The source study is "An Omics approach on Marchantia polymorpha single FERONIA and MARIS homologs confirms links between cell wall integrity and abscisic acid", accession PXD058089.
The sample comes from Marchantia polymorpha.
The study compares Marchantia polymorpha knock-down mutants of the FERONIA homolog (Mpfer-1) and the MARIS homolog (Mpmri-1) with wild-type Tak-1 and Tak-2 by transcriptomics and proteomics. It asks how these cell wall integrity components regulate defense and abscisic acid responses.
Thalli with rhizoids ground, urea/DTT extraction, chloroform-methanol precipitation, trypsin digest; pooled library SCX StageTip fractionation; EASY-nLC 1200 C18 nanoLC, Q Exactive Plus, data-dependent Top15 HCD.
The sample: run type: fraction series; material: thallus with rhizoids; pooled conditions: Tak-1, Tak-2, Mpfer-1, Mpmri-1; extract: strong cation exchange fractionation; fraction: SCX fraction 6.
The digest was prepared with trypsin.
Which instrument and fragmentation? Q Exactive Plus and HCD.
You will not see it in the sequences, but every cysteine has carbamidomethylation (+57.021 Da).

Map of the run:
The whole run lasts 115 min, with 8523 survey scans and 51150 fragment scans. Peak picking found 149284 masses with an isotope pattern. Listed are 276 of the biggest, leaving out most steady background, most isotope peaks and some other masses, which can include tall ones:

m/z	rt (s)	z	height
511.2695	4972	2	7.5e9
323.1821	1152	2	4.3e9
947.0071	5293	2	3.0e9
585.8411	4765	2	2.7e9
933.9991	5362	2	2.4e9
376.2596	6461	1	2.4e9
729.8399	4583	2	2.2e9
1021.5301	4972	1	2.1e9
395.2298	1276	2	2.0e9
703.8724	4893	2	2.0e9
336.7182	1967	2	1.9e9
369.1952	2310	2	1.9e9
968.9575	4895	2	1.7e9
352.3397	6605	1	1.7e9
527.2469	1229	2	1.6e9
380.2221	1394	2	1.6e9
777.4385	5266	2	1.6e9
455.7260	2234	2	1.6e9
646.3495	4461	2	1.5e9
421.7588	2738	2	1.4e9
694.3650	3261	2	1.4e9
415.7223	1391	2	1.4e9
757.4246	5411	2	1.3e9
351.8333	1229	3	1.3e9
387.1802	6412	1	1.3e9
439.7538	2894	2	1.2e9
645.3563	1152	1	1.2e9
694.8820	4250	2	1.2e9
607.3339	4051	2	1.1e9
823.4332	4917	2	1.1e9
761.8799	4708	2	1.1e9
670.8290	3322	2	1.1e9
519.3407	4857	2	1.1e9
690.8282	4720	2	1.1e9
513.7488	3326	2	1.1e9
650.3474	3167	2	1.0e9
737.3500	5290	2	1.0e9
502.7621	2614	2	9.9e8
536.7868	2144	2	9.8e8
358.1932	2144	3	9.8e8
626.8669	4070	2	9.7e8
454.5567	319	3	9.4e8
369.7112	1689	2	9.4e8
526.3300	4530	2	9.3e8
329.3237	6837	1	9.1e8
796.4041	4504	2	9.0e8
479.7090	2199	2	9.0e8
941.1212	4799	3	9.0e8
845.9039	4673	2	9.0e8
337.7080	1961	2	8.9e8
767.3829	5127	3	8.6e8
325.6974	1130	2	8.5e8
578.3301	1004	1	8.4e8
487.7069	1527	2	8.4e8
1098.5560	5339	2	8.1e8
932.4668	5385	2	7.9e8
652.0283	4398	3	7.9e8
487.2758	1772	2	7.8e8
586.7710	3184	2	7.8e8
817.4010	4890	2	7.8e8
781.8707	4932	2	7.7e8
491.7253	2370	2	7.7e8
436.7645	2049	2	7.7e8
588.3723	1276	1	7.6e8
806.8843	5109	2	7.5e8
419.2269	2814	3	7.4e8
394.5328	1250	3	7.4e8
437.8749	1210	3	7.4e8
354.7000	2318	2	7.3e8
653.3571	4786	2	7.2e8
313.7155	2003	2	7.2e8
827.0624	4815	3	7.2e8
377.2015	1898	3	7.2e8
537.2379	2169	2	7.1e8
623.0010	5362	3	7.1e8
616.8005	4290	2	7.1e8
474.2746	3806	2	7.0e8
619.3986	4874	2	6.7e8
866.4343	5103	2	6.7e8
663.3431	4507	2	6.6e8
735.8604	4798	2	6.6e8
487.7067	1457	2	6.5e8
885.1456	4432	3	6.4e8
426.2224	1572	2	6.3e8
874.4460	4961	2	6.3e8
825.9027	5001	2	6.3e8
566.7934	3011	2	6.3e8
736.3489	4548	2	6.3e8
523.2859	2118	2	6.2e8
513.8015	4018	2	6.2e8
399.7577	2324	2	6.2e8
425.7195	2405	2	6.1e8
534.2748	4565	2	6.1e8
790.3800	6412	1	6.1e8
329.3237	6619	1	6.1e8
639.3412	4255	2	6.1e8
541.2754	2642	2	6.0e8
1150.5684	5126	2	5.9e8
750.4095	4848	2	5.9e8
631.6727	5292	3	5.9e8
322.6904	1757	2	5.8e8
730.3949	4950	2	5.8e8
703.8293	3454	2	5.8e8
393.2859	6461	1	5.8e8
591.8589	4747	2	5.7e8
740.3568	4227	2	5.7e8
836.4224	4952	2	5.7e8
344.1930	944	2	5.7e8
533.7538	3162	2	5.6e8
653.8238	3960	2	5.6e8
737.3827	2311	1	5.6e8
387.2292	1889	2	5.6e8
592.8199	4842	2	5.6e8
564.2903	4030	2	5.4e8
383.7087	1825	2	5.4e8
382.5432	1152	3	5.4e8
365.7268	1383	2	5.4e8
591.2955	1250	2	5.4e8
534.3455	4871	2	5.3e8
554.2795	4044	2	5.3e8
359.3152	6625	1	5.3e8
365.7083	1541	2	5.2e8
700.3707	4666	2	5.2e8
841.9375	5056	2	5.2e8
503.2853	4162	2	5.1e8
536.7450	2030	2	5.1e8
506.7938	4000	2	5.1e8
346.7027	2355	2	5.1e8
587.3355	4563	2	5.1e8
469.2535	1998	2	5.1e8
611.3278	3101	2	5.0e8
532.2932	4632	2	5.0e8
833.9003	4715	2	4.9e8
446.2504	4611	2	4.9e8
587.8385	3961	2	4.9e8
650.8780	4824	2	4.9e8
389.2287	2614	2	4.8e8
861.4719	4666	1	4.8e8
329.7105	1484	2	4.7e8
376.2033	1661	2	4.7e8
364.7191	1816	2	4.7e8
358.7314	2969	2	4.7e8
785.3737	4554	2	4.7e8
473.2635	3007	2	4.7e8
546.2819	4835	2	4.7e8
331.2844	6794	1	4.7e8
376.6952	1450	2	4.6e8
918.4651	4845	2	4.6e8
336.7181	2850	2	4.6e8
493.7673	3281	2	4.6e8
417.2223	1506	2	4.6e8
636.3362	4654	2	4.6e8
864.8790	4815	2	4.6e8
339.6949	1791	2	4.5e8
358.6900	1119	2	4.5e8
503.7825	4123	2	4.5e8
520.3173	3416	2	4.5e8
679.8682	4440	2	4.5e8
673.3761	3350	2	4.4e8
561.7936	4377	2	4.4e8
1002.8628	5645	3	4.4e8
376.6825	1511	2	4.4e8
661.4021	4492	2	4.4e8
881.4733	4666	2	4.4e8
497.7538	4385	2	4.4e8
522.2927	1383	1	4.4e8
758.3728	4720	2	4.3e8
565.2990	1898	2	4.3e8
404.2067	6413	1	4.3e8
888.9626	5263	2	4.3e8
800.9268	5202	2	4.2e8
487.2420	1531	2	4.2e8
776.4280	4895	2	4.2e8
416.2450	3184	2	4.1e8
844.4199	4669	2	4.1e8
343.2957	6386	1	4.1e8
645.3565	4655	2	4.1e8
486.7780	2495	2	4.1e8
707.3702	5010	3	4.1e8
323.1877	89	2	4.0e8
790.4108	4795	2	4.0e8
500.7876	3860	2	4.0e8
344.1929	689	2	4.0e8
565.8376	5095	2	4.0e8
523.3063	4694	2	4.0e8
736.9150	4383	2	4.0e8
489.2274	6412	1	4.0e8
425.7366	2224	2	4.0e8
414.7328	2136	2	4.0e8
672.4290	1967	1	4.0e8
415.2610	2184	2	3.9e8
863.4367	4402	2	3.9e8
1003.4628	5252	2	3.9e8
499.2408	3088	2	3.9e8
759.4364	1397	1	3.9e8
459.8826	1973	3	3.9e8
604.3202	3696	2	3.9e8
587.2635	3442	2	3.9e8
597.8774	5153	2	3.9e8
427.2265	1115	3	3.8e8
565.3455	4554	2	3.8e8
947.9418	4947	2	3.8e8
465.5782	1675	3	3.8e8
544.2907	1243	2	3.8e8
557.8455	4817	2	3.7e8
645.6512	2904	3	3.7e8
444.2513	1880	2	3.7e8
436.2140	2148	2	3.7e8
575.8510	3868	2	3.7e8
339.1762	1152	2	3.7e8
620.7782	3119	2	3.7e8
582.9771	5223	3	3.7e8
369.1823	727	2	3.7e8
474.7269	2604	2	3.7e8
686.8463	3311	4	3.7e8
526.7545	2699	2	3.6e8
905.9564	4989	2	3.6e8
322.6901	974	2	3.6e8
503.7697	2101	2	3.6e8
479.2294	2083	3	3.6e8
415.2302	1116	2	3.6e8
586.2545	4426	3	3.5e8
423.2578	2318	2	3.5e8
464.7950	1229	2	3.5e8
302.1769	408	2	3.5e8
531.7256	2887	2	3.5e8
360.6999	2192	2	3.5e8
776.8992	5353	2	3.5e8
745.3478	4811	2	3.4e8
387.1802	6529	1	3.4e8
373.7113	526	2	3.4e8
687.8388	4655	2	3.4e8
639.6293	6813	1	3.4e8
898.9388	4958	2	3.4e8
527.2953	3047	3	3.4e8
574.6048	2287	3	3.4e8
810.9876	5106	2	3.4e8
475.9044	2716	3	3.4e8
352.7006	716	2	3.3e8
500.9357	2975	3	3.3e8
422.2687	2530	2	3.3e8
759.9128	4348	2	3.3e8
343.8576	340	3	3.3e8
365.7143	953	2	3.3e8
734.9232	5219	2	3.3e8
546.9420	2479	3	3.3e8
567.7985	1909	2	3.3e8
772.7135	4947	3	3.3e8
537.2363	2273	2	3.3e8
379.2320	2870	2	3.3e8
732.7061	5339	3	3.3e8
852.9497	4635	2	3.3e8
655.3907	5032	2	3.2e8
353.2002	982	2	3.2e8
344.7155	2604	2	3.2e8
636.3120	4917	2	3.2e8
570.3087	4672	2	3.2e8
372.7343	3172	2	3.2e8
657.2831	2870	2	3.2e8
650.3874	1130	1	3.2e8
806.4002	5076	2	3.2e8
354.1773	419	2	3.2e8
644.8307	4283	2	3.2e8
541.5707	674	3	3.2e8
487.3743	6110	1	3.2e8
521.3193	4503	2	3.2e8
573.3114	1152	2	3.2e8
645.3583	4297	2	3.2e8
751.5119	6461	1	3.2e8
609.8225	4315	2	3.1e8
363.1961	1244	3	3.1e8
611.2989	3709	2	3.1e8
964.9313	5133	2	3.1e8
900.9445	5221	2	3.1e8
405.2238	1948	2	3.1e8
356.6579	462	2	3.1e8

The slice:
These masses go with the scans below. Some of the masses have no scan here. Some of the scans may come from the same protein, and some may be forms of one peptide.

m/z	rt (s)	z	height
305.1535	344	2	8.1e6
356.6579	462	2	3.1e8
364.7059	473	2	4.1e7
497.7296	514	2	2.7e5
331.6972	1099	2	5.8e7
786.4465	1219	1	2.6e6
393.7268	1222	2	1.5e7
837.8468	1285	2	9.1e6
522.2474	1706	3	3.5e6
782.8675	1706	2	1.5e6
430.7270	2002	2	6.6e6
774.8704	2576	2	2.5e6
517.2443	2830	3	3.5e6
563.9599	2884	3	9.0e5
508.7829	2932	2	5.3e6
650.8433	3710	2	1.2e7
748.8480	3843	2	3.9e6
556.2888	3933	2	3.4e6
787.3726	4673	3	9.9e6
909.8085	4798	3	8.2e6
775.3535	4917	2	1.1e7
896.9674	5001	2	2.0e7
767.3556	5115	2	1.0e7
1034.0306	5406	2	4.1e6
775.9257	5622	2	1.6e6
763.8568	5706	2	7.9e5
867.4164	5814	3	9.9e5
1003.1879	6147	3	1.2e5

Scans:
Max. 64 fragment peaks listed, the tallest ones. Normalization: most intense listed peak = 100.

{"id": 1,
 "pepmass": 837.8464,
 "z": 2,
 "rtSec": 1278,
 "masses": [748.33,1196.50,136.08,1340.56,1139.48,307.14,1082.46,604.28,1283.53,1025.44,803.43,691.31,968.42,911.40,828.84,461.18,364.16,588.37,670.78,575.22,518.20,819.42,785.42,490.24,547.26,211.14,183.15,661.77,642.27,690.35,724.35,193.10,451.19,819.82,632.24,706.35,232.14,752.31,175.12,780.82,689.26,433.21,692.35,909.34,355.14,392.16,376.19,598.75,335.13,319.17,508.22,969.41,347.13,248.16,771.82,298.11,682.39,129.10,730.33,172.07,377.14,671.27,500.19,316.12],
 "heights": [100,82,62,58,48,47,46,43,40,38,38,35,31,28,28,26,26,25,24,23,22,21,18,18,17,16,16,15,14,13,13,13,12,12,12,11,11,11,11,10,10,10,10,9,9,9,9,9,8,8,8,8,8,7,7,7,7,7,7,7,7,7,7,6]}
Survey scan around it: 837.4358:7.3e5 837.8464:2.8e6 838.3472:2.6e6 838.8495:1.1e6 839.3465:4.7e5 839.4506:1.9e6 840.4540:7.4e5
First choice: GGGYGSGGGGGYGSGGGGGSGR
Confidence: very strong, 99%
Protein: RRM domain-containing protein (AXG93_2415s1390, A0A176VUT7)
Ion assignments: imm(Y) at 136.08, b3 at 172.07, y1 at 175.12, y2 at 232.14, a4 at 307.14, y3 at 319.17, b4 at 335.13, a5 at 364.16, y4 at 376.19, b5 at 392.16, y5 at 433.21, b6-H2O at 461.18, y6 at 490.24, b7-H2O at 518.20, y7 at 547.26, b8-H2O at 575.22, y16++ at 598.75, y8 at 604.28, b9-H2O at 632.24, y17++ at 642.27, y18-H2O++ at 661.77, y18++ at 670.78, b10-H2O at 689.26, y9 at 691.31, y10 at 748.33, y19++ at 752.31, y20-H2O++ at 771.82, y20++ at 780.82, p-H2O++ at 828.84, b12-H2O at 909.34, y11 at 911.40, y12 at 968.42, y13 at 1025.44, y14 at 1082.46, y15 at 1139.48, y16 at 1196.50, y17 at 1283.53, y18 at 1340.56

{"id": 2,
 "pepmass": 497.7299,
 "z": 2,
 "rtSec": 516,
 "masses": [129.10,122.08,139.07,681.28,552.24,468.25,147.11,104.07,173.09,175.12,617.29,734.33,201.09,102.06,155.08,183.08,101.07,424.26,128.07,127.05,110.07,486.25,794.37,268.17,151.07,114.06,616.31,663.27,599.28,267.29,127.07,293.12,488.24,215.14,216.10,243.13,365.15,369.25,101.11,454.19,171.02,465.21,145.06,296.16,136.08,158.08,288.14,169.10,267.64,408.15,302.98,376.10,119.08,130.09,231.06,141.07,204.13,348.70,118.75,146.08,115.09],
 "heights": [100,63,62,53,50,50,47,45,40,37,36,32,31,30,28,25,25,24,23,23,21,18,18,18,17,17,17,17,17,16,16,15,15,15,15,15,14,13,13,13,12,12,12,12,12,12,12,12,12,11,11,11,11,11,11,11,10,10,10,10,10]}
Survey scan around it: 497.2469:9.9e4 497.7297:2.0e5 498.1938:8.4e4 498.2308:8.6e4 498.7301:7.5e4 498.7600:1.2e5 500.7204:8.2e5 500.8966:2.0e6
First choice: EAIESM(+15.99)NGK
Confidence: very strong, 99%
Protein: RRM domain-containing protein (AXG93_2415s1390, A0A176VUT7)
Ion assignments: imm(K) at 101.11, a1 at 102.06, y1-H2O at 129.10, y1-NH3 at 130.09, y1 at 147.11, a2 at 173.09, b2-H2O at 183.08, b2 at 201.09, y2 at 204.13, b3-H2O at 296.16, y4 at 465.21, y5-CH4SO at 488.24, y5 at 552.24, y6-CH4SO at 617.29, y6-H2O at 663.27, y6 at 681.28, y7 at 794.37

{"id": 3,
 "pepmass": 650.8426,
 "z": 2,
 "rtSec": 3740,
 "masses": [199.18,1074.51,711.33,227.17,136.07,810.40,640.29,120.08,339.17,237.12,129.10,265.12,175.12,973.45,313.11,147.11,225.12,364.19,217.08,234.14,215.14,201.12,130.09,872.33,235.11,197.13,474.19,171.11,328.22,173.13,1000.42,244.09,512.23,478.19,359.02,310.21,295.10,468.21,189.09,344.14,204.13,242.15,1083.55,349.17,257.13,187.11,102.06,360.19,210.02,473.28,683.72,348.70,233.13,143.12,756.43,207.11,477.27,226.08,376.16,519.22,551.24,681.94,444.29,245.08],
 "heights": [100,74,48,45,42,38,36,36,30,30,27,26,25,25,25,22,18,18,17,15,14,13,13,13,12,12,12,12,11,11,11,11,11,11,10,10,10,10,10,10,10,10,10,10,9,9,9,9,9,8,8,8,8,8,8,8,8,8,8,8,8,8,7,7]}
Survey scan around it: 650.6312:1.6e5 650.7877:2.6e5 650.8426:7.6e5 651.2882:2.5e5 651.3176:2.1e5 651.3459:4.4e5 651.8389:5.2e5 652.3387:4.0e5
First choice: LITYVAGAYDSK
Confidence: very strong, 99%
Protein: Glucose-6-phosphate 1-dehydrogenase (AXG93_4273s1020, A0A176VET3)
Ion assignments: y1-H2O at 129.10, y1-NH3 at 130.09, imm(Y) at 136.07, int(VA-CO) at 143.12, y1 at 147.11, int(VA) at 171.11, int(IT-H2O) at 197.13, a2 at 199.18, int(AY-CO) at 207.11, int(IT) at 215.14, b2 at 227.17, y2 at 234.14, int(AY) at 235.11, int(TY-CO) at 237.12, int(TY) at 265.12, b3-H2O at 310.21, b3 at 328.22, y3 at 349.17, int(TYV) at 364.19, b4-H2O at 473.28, int(ITYV) at 477.27, y4 at 512.23, y6 at 640.29, y7 at 711.33, y8 at 810.40, y9 at 973.45, y10 at 1074.51

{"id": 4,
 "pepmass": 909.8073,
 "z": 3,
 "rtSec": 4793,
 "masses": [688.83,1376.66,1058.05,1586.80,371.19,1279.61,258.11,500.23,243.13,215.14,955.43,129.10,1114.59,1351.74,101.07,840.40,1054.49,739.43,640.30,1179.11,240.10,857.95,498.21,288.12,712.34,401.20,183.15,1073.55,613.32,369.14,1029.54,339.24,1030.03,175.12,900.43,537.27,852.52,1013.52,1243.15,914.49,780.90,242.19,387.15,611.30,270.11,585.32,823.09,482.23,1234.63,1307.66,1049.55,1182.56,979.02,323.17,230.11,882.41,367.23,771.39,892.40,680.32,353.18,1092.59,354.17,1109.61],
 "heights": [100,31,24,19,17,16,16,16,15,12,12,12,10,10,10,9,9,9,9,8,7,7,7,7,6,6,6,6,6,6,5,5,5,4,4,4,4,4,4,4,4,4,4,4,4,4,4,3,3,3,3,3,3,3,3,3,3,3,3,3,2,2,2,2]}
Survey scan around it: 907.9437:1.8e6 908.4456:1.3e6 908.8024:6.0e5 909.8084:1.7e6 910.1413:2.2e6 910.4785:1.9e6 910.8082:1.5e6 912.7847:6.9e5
First choice: IEQELGTEIKPIPPQVDQTIYCR
Confidence: very strong, 99%
Protein: RNA helicase (Mp_7g14570, A0AAF6BZL1)
Ion assignments: imm(Q) at 101.07, y1 at 175.12, a2 at 215.14, int(QT) at 230.11, int(EQ-H2O) at 240.10, int(IK) at 242.19, b2 at 243.13, int(EQ) at 258.11, int(GTE-H2O) at 270.11, int(GTE) at 288.12, int(PPQ) at 323.17, int(IKP) at 339.24, b3-H2O at 353.18, b3-NH3 at 354.17, int(EQE-H2O) at 369.14, b3 at 371.19, int(EQE) at 387.15, int(ELGT) at 401.20, b4-H2O at 482.23, y3 at 498.21, b4 at 500.23, a5 at 585.32, y4 at 611.30, b5 at 613.32, y10++ at 640.30, y11-NH3++ at 680.32, y11++ at 688.83, y5 at 712.34, b7 at 771.39, y6 at 840.40, y14++ at 857.95, b8-H2O at 882.41, b8 at 900.43, y15++ at 914.49, y7 at 955.43, y16++ at 979.02, b9 at 1013.52, y17++ at 1029.54, y8 at 1054.49, y18++ at 1058.05, y19++ at 1114.59, y20++ at 1179.11, y9 at 1182.56, y21-NH3++ at 1234.63, y21++ at 1243.15, y10 at 1279.61, y22++ at 1307.66, b12 at 1351.74, y11 at 1376.66, y13 at 1586.80

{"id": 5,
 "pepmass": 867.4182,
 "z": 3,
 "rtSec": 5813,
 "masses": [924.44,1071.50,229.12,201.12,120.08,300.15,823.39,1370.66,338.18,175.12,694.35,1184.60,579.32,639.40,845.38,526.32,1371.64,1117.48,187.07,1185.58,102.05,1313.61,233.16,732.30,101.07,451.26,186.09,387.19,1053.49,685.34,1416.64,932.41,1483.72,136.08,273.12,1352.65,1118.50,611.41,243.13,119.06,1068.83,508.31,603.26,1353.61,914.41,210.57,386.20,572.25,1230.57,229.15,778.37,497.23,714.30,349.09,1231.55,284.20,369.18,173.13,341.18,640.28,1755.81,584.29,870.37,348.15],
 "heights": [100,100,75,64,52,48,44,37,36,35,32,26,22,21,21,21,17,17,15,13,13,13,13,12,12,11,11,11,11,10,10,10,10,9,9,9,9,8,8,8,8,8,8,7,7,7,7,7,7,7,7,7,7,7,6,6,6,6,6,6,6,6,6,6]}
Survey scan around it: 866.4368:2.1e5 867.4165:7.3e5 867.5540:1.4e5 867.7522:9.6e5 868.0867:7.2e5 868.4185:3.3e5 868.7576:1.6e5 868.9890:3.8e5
First choice: DLASSEELSGQLGELFTEDQLYR
Confidence: very strong, 99%
Protein: Glucose-6-phosphate 1-dehydrogenase (AXG93_4273s1020, A0A176VET3)
Ion assignments: imm(Q) at 101.07, imm(E) at 102.05, imm(F) at 120.08, imm(Y) at 136.08, y1 at 175.12, int(GQ) at 186.09, int(GE) at 187.07, a2 at 201.12, b2 at 229.12, int(EL) at 243.13, int(SGQ) at 273.12, b3 at 300.15, y2 at 338.18, b4-H2O at 369.18, int(LSGQ) at 386.20, b4 at 387.19, y3 at 451.26, y4 at 579.32, y9-NH3++ at 584.29, b6 at 603.26, y5 at 694.35, b7-H2O at 714.30, b7 at 732.30, y6 at 823.39, b8 at 845.38, b9-H2O at 914.41, y7 at 924.44, b9 at 932.41, y8-H2O at 1053.49, y8 at 1071.50, b11 at 1117.48, y9 at 1184.60, b12 at 1230.57, y10 at 1313.61, y11-H2O at 1352.65, y11-NH3 at 1353.61, y11 at 1370.66, b14 at 1416.64, y12 at 1483.72

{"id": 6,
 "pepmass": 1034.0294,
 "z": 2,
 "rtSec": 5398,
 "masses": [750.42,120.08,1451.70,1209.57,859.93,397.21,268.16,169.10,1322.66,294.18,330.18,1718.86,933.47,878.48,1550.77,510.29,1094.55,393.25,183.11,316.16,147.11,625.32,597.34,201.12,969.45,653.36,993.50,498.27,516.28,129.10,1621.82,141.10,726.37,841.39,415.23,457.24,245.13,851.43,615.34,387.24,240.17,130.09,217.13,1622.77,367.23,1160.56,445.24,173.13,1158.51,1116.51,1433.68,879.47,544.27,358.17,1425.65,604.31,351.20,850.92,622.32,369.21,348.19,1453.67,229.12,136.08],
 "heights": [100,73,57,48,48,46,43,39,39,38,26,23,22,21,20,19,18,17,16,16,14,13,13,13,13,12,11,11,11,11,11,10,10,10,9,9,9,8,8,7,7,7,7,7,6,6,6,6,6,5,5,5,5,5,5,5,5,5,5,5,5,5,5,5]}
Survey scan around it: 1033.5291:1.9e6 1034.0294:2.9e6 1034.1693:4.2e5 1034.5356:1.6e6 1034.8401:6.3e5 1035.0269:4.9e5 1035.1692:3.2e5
First choice: VTFPAVEIDTDQPPYVFK at M+1
Confidence: very strong, 99%
Protein: Ubiquitin carboxyl-terminal hydrolase (AXG93_4905s1260, A0A176VKY2)
Ion assignments: imm(F) at 120.08, y1-H2O at 129.10, y1-NH3 at 130.09, imm(Y) at 136.08, int(PA-CO) at 141.10, y1 at 147.11, int(PA) at 169.10, a2 at 173.13, b2-H2O at 183.11, b2 at 201.12, int(FP-CO) at 217.13, int(VE) at 229.12, int(FP) at 245.13, int(PAV) at 268.16, y2 at 294.18, int(FPA) at 316.16, b3-H2O at 330.18, b3 at 348.19, int(PPY) at 358.17, y3 at 393.25, int(PAVE) at 397.21, int(FPAV) at 415.23, b4 at 445.24, int(PPYV) at 457.24, b5-H2O at 498.27, int(PAVEI) at 510.29, b5 at 516.28, b6-H2O at 597.34, int(PPYVF) at 604.31, b6 at 615.34, int(PAVEID) at 625.32, y5 at 653.36, b7-H2O at 726.37, y6 at 750.42, y15-H2O++ at 850.92, y15-H2O++ M+1 at 851.43, y15++ at 859.93, y7 at 878.48, y16++ at 933.47, y8 at 993.50, y9 at 1094.55, y10 at 1209.57, y11 at 1322.66, y12-H2O at 1433.68, y12 at 1451.70, y13 at 1550.77, y14 at 1621.82, y15 at 1718.86

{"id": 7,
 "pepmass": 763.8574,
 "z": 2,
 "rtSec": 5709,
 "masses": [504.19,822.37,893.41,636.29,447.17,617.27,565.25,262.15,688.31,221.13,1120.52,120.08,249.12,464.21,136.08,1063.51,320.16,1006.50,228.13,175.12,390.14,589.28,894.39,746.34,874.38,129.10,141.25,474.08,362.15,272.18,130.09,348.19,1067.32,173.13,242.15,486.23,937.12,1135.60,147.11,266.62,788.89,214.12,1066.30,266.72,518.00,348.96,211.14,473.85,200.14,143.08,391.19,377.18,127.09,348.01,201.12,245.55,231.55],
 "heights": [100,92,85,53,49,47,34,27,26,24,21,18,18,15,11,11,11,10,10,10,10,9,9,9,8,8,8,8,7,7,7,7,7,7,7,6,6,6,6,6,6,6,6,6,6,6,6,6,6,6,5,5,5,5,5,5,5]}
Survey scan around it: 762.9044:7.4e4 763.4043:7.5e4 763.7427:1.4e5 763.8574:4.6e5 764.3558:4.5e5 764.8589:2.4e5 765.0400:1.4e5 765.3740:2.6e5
First choice: CFVGGLAWATSDSR
Confidence: very strong, 99%
Protein: RRM domain-containing protein (AXG93_2415s1390, A0A176VUT7)
Ion assignments: imm(F) at 120.08, y1 at 175.12, int(VGG) at 214.12, int(GGL) at 228.13, int(GLA) at 242.15, y2 at 262.15, y3 at 377.18, y4 at 464.21, y5 at 565.25, y6 at 636.29, y7 at 822.37, y8 at 893.41, y9 at 1006.50, b10 at 1063.51, y11 at 1120.52

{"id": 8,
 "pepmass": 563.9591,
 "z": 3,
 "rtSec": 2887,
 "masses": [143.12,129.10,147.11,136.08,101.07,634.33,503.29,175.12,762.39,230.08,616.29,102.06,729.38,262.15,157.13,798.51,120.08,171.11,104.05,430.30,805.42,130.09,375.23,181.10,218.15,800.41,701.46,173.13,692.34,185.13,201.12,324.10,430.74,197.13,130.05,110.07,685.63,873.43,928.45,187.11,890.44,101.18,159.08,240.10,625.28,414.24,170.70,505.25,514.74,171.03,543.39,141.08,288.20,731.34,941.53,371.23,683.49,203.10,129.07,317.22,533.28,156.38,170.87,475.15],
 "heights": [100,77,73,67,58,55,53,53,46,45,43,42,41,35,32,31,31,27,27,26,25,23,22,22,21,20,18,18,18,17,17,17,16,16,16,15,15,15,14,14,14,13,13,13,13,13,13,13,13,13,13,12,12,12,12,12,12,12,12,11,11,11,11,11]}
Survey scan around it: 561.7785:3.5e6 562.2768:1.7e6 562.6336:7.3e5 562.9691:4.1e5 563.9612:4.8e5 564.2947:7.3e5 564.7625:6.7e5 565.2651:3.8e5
First choice: KTEQEIAQQMQISR
Confidence: very strong, 99%
Protein: Matrin-type domain-containing protein (AXG93_2779s1170, A0A176W3H3)
Ion assignments: imm(Q) at 101.07, imm(E) at 102.06, imm(M) at 104.05, y1 at 175.12, y2 at 262.15, y3 at 375.23, y4 at 503.29, b5 at 616.29, y5 at 634.33, b6 at 729.38, y6 at 762.39, b7 at 800.41, y7-NH3 at 873.43

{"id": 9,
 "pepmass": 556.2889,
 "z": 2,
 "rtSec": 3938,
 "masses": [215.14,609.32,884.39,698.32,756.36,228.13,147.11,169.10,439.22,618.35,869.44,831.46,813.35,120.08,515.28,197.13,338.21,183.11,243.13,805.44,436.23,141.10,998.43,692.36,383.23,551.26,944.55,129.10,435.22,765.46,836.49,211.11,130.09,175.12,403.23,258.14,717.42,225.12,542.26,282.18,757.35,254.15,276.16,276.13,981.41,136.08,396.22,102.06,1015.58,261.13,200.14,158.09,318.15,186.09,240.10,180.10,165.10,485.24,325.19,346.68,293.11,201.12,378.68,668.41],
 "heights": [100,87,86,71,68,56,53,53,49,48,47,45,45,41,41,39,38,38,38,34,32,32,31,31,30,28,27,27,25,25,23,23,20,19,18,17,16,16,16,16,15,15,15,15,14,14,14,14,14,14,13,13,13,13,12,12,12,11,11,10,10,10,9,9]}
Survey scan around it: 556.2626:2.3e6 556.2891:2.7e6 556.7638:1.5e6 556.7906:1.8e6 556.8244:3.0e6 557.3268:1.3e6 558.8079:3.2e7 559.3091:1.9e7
First choice: ELLM(+15.99)GIYEK
Confidence: very strong, 99%
Protein: RNA helicase (Mp_7g14570, A0AAF6BZL1)
Ion assignments: a1 at 102.06, y1-H2O at 129.10, y1-NH3 at 130.09, imm(Y) at 136.08, y1 at 147.11, a2 at 215.14, b2-H2O at 225.12, b2 at 243.13, y2-H2O at 258.14, int(LM(+15.99)G) at 318.15, b3-H2O at 338.21, y6-CH4SO++ at 346.68, y6++ at 378.68, y7++ at 435.22, y3 at 439.22, b4-H2O at 485.24, b5-H2O at 542.26, y5 at 609.32, y6-CH4SO at 692.36, y6 at 756.36, y7-CH4SO at 805.44, y7 at 869.44
Probably mixed in: LNADFDNFR (2+), giving y1 at 175.12, b2 at 228.13, y3 at 436.23, y4 at 551.26, y5 at 698.32, y6 at 813.35, y7 at 884.39, y8 at 998.43

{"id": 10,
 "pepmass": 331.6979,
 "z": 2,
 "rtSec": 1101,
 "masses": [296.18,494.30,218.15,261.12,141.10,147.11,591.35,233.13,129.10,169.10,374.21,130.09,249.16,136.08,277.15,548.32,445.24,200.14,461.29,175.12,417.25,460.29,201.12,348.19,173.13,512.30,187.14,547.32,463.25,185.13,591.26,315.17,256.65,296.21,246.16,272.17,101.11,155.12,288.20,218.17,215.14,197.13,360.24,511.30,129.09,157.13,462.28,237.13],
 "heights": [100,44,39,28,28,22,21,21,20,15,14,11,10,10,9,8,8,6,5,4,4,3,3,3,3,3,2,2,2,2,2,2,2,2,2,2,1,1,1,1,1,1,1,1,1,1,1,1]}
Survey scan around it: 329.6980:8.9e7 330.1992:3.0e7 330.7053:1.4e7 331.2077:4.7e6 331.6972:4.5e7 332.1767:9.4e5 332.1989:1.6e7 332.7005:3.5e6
First choice: AKSSAAK
Confidence: weak, 40%
Protein: RING-type domain-containing protein (Mp_5g11660, A0AAF6BHC8), if the peptide is right
Ion assignments: imm(K) at 101.11, y1-H2O at 129.10, y1-NH3 at 130.09, y1 at 147.11, b2 at 200.14, y2-NH3 at 201.12, y2 at 218.15, y6++ at 296.18, b4 at 374.21, b5 at 445.24, y5 at 463.25, y6 at 591.35

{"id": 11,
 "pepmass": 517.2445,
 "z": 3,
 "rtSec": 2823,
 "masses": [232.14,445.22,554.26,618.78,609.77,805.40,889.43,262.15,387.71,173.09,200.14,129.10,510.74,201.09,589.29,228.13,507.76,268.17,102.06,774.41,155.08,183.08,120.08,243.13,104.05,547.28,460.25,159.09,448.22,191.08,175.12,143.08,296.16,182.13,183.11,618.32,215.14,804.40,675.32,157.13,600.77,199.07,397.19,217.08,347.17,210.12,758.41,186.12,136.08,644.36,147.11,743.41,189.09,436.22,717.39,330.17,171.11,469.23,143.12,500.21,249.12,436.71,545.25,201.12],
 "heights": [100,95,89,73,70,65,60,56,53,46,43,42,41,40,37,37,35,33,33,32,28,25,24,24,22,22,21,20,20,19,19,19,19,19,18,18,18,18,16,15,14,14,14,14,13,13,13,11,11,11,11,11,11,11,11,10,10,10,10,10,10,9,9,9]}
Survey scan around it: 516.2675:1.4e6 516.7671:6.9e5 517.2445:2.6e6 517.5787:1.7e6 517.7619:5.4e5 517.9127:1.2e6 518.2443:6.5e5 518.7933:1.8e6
First choice: EAIESMN(+0.98)GKELDGR
Confidence: very strong, 99%
Protein: RRM domain-containing protein (AXG93_2415s1390, A0A176VUT7)
Ion assignments: a1 at 102.06, imm(M) at 104.05, a2 at 173.09, y1 at 175.12, b2-H2O at 183.08, int(GK) at 186.12, int(ES-CO) at 189.09, int(ES-H2O) at 199.07, b2 at 201.09, int(IE-CO) at 215.14, int(ES) at 217.08, y2 at 232.14, int(IE) at 243.13, b3-H2O at 296.16, int(IES) at 330.17, y3 at 347.17, y7++ at 387.71, y8-H2O++ at 436.22, y8-NH3++ at 436.71, y8++ at 445.22, y4 at 460.25, y9++ at 510.74, y10-H2O++ at 545.25, y10++ at 554.26, y5 at 589.29, y11-H2O++ at 609.77, y11++ at 618.78, y12++ at 675.32, y6 at 717.39, y7 at 774.41, y8 at 889.43

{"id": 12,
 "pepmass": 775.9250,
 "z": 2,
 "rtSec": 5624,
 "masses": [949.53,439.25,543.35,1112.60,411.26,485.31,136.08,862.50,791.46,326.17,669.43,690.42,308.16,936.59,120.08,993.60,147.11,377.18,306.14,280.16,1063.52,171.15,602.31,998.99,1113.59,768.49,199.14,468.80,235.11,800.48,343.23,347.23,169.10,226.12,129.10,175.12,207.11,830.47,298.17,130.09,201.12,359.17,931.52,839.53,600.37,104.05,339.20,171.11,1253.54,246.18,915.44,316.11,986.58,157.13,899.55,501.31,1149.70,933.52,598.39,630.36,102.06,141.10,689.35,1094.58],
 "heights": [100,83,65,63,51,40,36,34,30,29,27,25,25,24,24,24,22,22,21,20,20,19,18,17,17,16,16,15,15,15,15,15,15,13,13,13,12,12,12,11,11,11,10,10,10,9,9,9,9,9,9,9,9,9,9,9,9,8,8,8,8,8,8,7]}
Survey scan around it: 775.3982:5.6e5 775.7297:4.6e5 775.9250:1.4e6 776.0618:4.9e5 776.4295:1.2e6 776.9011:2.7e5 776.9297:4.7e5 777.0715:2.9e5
First choice: (-17.03)-QTLLYSATFPVTVK
Confidence: very strong, 99%
Protein: RNA helicase (Mp_7g14570, A0AAF6BZL1)
Ion assignments: imm(F) at 120.08, y1-H2O at 129.10, y1-NH3 at 130.09, imm(Y) at 136.08, y1 at 147.11, int(VT) at 201.12, y2 at 246.18, a3 at 298.17, b3-H2O at 308.16, b3 at 326.17, y3 at 347.23, a4 at 411.26, b4 at 439.25, y5 at 543.35, b5 at 602.31, b6 at 689.35, y6 at 690.42, y7 at 791.46, y8 at 862.50, y9-H2O at 931.52, y9 at 949.53, y10-H2O at 1094.58, y10 at 1112.60

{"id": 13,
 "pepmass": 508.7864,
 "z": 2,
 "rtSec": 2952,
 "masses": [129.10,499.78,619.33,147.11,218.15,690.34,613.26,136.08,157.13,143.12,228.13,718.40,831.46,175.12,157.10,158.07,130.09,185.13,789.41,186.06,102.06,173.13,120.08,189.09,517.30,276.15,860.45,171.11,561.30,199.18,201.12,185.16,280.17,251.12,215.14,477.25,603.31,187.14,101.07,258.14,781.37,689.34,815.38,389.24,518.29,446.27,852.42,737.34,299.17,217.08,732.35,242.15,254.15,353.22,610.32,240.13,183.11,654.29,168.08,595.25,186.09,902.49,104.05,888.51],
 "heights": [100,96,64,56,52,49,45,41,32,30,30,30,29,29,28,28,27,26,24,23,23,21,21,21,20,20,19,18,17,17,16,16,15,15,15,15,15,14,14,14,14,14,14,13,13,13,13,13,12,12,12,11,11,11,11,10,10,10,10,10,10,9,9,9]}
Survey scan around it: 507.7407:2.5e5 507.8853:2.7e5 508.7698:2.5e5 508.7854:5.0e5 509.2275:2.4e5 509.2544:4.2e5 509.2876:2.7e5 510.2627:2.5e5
First choice: QGLVTEIEK
Confidence: very strong, 99%
Protein: Ubiquitin carboxyl-terminal hydrolase (AXG93_4905s1260, A0A176VKY2)
Ion assignments: a1 at 101.07, imm(E) at 102.06, y1-H2O at 129.10, y1-NH3 at 130.09, y1 at 147.11, b2-H2O at 168.08, b2 at 186.09, y2-H2O at 258.14, y2 at 276.15, b3 at 299.17, y3 at 389.24, p-H2O++ at 499.78, y4 at 518.29, b6-H2O at 610.32, y5 at 619.33, y6 at 718.40, y8 at 888.51

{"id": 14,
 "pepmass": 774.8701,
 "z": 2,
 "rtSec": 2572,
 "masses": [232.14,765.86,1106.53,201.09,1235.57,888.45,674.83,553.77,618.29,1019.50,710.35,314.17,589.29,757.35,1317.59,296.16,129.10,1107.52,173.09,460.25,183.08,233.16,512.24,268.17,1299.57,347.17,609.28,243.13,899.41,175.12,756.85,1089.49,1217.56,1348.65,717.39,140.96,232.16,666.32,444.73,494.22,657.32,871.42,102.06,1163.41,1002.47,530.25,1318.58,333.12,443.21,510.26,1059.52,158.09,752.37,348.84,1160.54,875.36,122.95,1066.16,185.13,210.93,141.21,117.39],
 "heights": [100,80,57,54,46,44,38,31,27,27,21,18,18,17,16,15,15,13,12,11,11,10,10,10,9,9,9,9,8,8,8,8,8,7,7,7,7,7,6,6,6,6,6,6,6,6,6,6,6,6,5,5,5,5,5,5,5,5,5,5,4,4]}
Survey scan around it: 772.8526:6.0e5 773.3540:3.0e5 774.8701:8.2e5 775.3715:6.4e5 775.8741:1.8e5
Relative to scan 11, the neutral mass is about 0.99 Da lighter. Recurring here: scan 11's b2, y1, y2, y3, y4, y5 and y6. Moved by the same mass, divided by the ion's charge: that scan's y8 to 888.45, y8++ to 444.73, y10++ to 553.77, y11++ to 618.29, y12++ to 674.83.
First choice: EAIESMNGKELDGR
Confidence: very strong, 99%
Protein: RRM domain-containing protein (AXG93_2415s1390, A0A176VUT7)
Ion assignments: a1 at 102.06, y1-NH3 at 158.09, a2 at 173.09, y1 at 175.12, b2-H2O at 183.08, int(AI) at 185.13, b2 at 201.09, y2 at 232.14, int(IE) at 243.13, b3-H2O at 296.16, b3 at 314.17, int(SMN) at 333.12, y3 at 347.17, b4 at 443.21, y8++ at 444.73, y4 at 460.25, b5-H2O at 512.24, b5 at 530.25, y10++ at 553.77, y5 at 589.29, y11-H2O++ at 609.28, y11++ at 618.29, y12-NH3++ at 666.32, y12++ at 674.83, y13++ at 710.35, y6 at 717.39, p-H2O++ at 765.86, y8-NH3 at 871.42, y8 at 888.45, y9-NH3 at 1002.47, y9 at 1019.50, b10 at 1089.49, y10 at 1106.53, y11-H2O at 1217.56, y11 at 1235.57, b12 at 1317.59, y12 at 1348.65

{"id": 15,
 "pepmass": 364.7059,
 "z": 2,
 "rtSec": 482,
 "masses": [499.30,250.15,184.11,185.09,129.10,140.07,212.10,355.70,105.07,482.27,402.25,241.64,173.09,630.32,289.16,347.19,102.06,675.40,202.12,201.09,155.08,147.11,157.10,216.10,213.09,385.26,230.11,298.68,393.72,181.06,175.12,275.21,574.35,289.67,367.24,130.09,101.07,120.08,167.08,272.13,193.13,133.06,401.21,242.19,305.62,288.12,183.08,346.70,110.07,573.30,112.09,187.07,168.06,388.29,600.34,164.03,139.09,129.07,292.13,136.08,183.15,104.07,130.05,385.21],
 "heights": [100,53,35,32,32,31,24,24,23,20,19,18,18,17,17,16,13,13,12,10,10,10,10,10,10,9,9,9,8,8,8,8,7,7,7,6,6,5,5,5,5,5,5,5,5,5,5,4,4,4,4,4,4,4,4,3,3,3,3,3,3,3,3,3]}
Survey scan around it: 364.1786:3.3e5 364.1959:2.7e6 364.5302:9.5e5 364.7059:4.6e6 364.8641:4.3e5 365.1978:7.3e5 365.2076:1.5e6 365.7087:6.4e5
First choice: unknown

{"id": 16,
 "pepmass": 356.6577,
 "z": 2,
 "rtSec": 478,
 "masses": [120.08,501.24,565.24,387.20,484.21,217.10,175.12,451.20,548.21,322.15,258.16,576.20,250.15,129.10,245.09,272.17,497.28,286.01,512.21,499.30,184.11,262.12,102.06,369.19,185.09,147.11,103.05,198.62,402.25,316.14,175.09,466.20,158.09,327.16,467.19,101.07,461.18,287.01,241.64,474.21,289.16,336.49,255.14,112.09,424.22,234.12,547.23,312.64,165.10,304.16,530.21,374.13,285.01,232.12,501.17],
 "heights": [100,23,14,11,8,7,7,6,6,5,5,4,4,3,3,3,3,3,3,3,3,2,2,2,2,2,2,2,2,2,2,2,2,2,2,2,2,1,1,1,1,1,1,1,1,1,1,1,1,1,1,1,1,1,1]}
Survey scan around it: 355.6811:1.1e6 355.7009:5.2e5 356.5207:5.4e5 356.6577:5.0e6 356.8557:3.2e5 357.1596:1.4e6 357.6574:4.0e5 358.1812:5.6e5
First choice: no confident match

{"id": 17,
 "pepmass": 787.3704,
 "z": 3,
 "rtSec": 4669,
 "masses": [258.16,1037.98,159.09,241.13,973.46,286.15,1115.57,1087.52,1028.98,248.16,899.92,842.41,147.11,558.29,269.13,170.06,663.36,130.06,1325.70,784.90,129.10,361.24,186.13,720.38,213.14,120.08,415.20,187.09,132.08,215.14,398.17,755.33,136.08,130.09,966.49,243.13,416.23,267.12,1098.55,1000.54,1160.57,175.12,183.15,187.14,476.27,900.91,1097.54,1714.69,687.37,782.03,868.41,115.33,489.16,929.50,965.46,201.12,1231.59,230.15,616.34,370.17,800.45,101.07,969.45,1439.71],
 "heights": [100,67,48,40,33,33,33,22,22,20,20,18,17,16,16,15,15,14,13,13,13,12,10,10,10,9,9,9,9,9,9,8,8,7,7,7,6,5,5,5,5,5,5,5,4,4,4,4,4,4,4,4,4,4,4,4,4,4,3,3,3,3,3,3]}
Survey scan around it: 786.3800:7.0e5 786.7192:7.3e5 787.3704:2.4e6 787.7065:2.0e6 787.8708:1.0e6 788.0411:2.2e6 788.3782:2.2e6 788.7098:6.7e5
First choice: WVEFDDENPIPQREEDITK
Confidence: very strong, 99%
Protein: Ubiquitin carboxyl-terminal hydrolase (AXG93_4905s1260, A0A176VKY2)
Ion assignments: imm(Q) at 101.07, imm(F) at 120.08, y1-H2O at 129.10, y1-NH3 at 130.09, y1 at 147.11, imm(W) at 159.09, int(IT-CO) at 187.14, int(IT) at 215.14, y2-H2O at 230.15, y2 at 248.16, a2 at 258.16, b2 at 286.15, y3 at 361.24, b3 at 415.20, y4 at 476.27, y9++ at 558.29, y11++ at 663.36, y12++ at 720.38, int(PQREED) at 755.33, y13++ at 784.90, y14++ at 842.41, y15++ at 899.92, y16++ at 973.46, y17-H2O++ at 1028.98, y17++ at 1037.98, y18++ at 1087.52, y9-NH3 at 1098.55, y9 at 1115.57, y11 at 1325.70

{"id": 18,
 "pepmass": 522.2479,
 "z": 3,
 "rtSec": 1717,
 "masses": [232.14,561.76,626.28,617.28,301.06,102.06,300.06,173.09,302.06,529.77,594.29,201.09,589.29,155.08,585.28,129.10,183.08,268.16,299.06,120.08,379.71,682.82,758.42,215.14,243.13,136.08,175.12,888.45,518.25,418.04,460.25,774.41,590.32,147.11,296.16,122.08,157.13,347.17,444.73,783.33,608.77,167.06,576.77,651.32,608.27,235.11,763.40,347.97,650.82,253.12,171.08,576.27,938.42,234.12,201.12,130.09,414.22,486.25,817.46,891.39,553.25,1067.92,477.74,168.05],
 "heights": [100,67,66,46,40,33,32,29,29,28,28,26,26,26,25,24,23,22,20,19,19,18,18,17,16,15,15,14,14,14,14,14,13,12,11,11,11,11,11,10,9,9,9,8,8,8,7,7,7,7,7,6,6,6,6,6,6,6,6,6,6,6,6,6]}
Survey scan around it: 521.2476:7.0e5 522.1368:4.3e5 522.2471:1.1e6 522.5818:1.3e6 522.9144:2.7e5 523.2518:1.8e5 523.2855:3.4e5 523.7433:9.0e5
Relative to scan 14, this peptide measures about 16.00 Da heavier. Shared peaks include that scan's b2, y1, y2, y3, y4, y5, y8 and y8++. Moved by the same mass, divided by the ion's charge: that scan's y10++ to 561.76, y11++ to 626.28, y12++ to 682.82.
First choice: EAIESM(+15.99)NGKELDGR
Confidence: very strong, 99%
Protein: RRM domain-containing protein (AXG93_2415s1390, A0A176VUT7)
Ion assignments: a1 at 102.06, a2 at 173.09, y1 at 175.12, b2-H2O at 183.08, b2 at 201.09, int(IE-CO) at 215.14, y2 at 232.14, int(IE) at 243.13, b3-H2O at 296.16, y3 at 347.17, y8++ at 444.73, y4 at 460.25, y9-CH4SO++ at 486.25, y9++ at 518.25, y10-CH4SO++ at 529.77, y10++ at 561.76, y5 at 589.29, y11-CH4SO++ at 594.29, y11-H2O++ at 617.28, y11++ at 626.28, y12++ at 682.82, y7 at 774.41, y8 at 888.45

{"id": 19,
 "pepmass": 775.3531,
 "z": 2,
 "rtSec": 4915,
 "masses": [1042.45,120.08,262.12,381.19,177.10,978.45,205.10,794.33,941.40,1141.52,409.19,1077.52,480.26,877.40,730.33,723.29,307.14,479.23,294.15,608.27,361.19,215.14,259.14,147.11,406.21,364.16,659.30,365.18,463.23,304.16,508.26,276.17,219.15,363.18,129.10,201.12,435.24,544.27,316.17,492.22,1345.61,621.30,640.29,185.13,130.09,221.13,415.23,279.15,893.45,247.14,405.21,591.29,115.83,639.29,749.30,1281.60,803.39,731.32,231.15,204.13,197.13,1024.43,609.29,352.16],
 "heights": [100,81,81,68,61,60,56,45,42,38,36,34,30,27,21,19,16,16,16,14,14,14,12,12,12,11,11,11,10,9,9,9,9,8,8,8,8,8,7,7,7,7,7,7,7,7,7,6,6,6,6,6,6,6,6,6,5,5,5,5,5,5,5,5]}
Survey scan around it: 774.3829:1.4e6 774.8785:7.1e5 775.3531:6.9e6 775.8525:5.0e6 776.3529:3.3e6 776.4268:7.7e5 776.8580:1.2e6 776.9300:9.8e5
First choice: GFGFVTFADENAM(+15.99)K
Confidence: very strong, 99%
Protein: RRM domain-containing protein (AXG93_2415s1390, A0A176VUT7)
Ion assignments: imm(F) at 120.08, y1-H2O at 129.10, y1-NH3 at 130.09, y1 at 147.11, a2 at 177.10, int(VT) at 201.12, b2 at 205.10, int(FV-CO) at 219.15, int(FV) at 247.14, b3 at 262.12, y2 at 294.15, int(GFV) at 304.16, int(FGF) at 352.16, y3 at 365.18, a4 at 381.19, int(GFVT) at 405.21, b4 at 409.19, y4-CH4SO at 415.23, y4 at 479.23, a5 at 480.26, b5 at 508.26, y5-CH4SO at 544.27, b6-H2O at 591.29, y5 at 608.27, y6-CH4SO at 659.30, y6 at 723.29, y7-CH4SO at 730.33, y7 at 794.33, y8-CH4SO at 877.40, y8 at 941.40, y9-CH4SO at 978.45, y9-H2O at 1024.43, y9 at 1042.45, y10-CH4SO at 1077.52, y10 at 1141.52, y12 at 1345.61

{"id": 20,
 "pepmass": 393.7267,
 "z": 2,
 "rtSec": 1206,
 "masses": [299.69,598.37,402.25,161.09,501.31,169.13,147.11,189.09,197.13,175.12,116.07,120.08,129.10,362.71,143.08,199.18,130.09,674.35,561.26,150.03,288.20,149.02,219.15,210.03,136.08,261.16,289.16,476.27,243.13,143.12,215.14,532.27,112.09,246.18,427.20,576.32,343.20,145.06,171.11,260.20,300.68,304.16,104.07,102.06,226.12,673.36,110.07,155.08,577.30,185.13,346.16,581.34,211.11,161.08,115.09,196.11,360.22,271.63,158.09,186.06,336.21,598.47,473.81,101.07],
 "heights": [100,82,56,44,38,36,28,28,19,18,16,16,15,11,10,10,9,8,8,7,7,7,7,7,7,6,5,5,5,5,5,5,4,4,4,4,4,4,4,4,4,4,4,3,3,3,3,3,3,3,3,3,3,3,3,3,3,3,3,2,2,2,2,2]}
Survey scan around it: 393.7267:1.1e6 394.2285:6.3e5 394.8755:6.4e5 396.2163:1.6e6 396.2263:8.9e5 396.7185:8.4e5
First choice: TSPVLNR
Confidence: very strong, 99%
Protein: Ubiquitin carboxyl-terminal hydrolase (AXG93_4905s1260, A0A176VKY2)
Ion assignments: imm(R-NH3) at 112.09, y1-NH3 at 158.09, a2 at 161.09, int(PV-CO) at 169.13, y1 at 175.12, b2 at 189.09, int(PV) at 197.13, y2 at 289.16, y5++ at 299.69, y6++ at 343.20, y3 at 402.25, y4 at 501.31, y5-NH3 at 581.34, y5 at 598.37

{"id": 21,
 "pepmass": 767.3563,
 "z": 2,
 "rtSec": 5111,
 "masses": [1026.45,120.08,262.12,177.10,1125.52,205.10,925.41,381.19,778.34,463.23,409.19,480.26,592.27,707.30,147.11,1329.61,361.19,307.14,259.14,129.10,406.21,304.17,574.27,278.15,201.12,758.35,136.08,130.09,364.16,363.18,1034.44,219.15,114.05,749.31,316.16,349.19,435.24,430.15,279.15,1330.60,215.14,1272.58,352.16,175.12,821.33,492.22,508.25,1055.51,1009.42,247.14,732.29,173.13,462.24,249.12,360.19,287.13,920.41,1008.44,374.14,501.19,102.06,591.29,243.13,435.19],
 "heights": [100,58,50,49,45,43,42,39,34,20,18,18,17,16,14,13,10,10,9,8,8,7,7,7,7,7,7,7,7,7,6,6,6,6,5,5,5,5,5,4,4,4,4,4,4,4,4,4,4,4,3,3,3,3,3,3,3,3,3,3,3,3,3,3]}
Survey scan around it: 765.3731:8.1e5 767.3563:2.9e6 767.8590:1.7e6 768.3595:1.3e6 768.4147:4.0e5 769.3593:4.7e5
Relative to scan 19, this peptide measures about 15.99 Da lighter. The peaks in common include that scan's b2, b3, b4, b5 and y1. Moved by the same mass: scan 19's y2 to 278.15, y3 to 349.19, y4 to 463.23, y5 to 592.27, y6 to 707.30.
First choice: GFGFVTFADENAMK
Confidence: very strong, 99%
Protein: RRM domain-containing protein (AXG93_2415s1390, A0A176VUT7)
Ion assignments: imm(E) at 102.06, imm(F) at 120.08, y1-H2O at 129.10, y1-NH3 at 130.09, y1 at 147.11, int(VT-CO) at 173.13, a2 at 177.10, int(VT) at 201.12, b2 at 205.10, int(FV-CO) at 219.15, int(FV) at 247.14, int(TF) at 249.12, b3 at 262.12, y2 at 278.15, int(GFV) at 304.17, y3 at 349.19, int(FGF) at 352.16, a4 at 381.19, b4 at 409.19, int(ADEN) at 430.15, int(TFAD) at 435.19, y4 at 463.23, a5 at 480.26, b5 at 508.25, b6-H2O at 591.29, y5 at 592.27, y6 at 707.30, p-H2O++ at 758.35, y7 at 778.34, y8 at 925.41, y9-H2O at 1008.44, y9-NH3 at 1009.42, y9 at 1026.45, y10 at 1125.52, y11 at 1272.58, y12 at 1329.61

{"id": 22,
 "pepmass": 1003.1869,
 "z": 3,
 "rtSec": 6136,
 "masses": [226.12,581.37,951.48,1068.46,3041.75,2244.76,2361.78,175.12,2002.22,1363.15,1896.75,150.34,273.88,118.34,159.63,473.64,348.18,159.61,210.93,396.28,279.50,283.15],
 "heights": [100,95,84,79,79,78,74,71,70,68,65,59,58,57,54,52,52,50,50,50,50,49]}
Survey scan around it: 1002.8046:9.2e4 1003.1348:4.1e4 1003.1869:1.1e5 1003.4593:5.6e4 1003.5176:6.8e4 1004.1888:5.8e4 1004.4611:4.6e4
First choice: none found

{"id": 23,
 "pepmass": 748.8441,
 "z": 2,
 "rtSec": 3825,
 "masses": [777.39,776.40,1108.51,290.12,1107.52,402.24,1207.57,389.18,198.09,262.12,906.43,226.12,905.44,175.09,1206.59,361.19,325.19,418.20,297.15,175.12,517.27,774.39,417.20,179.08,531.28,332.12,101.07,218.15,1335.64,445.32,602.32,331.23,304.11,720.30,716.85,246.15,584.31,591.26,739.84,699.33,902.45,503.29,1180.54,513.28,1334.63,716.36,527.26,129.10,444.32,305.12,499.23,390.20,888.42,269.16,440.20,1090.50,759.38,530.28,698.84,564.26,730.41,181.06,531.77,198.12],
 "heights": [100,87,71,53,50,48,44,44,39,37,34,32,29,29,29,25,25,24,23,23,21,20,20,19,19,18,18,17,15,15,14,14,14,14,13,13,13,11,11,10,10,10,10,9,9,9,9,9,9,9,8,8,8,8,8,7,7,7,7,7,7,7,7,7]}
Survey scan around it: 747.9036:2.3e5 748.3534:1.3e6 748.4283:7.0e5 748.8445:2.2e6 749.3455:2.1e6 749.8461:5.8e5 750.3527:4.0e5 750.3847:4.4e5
First choice: TSQDYQGGWLDAR
Confidence: strong, 90%
Protein: ZZ-type domain-containing protein (AXG93_4683s1100, A0A176VBE9)
Ion assignments: imm(Q) at 101.07, y1 at 175.12, y2 at 246.15, p-H2O++ at 739.84, y7 at 774.39, y8 at 902.45, y10 at 1180.54

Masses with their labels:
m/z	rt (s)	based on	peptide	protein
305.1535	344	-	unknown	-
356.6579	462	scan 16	unknown	-
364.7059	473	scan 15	unknown	-
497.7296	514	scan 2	EAIESM(+15.99)NGK	RRM domain-containing protein (A0A176VUT7)
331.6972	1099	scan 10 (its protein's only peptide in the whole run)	AKSSAAK (only a guess)	RING-type domain-containing protein (A0AAF6BHC8), if the peptide is right (rests on one peptide)
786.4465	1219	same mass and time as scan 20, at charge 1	TSPVLNR	Ubiquitin carboxyl-terminal hydrolase (A0A176VKY2)
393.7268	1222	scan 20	TSPVLNR	Ubiquitin carboxyl-terminal hydrolase (A0A176VKY2)
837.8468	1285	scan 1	GGGYGSGGGGGYGSGGGGGSGR	RRM domain-containing protein (A0A176VUT7)
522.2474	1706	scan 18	EAIESM(+15.99)NGKELDGR	RRM domain-containing protein (A0A176VUT7)
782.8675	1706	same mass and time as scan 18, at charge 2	EAIESM(+15.99)NGKELDGR	RRM domain-containing protein (A0A176VUT7)
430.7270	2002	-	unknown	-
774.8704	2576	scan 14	EAIESMNGKELDGR	RRM domain-containing protein (A0A176VUT7)
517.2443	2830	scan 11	EAIESMN(+0.98)GKELDGR	RRM domain-containing protein (A0A176VUT7)
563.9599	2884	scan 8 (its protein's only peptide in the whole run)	KTEQEIAQQMQISR	Matrin-type domain-containing protein (A0A176W3H3) (rests on one peptide)
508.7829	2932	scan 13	QGLVTEIEK	Ubiquitin carboxyl-terminal hydrolase (A0A176VKY2)
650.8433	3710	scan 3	LITYVAGAYDSK	Glucose-6-phosphate 1-dehydrogenase (A0A176VET3)
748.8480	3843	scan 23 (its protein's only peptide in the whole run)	TSQDYQGGWLDAR	ZZ-type domain-containing protein (A0A176VBE9) (rests on one peptide)
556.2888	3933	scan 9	ELLM(+15.99)GIYEK	RNA helicase (A0AAF6BZL1)
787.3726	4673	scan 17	WVEFDDENPIPQREEDITK	Ubiquitin carboxyl-terminal hydrolase (A0A176VKY2)
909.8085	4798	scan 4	IEQELGTEIKPIPPQVDQTIYCR	RNA helicase (A0AAF6BZL1)
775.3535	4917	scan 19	GFGFVTFADENAM(+15.99)K	RRM domain-containing protein (A0A176VUT7)
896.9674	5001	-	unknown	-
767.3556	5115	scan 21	GFGFVTFADENAMK	RRM domain-containing protein (A0A176VUT7)
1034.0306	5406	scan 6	VTFPAVEIDTDQPPYVFK at M+1	Ubiquitin carboxyl-terminal hydrolase (A0A176VKY2)
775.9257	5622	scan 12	(-17.03)-QTLLYSATFPVTVK	RNA helicase (A0AAF6BZL1)
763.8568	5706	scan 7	CFVGGLAWATSDSR	RRM domain-containing protein (A0A176VUT7)
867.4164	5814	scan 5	DLASSEELSGQLGELFTEDQLYR	Glucose-6-phosphate 1-dehydrogenase (A0A176VET3)
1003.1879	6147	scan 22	unknown	-

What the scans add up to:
- Scans 1, 2, 7, 11, 14, 18, 19 and 21: 5 peptides of RRM domain-containing protein (AXG93_2415s1390, A0A176VUT7). These scans cover residues 47-60, 87-114 and 184-205 of its 221 residues.
- Scans 3 and 5: 2 peptides of Glucose-6-phosphate 1-dehydrogenase (AXG93_4273s1020, A0A176VET3). These scans cover residues 120-131 and 197-219 of its 584 residues.
- Scans 4, 9 and 12: 3 peptides of RNA helicase (Mp_7g14570, A0AAF6BZL1). These scans cover residues 151-159, 316-329 and 493-515 of its 515 residues.
- Scans 6, 13, 17 and 20: 4 peptides of Ubiquitin carboxyl-terminal hydrolase (AXG93_4905s1260, A0A176VKY2). These scans cover residues 11-28, 275-290 and 433-451 of its 508 residues.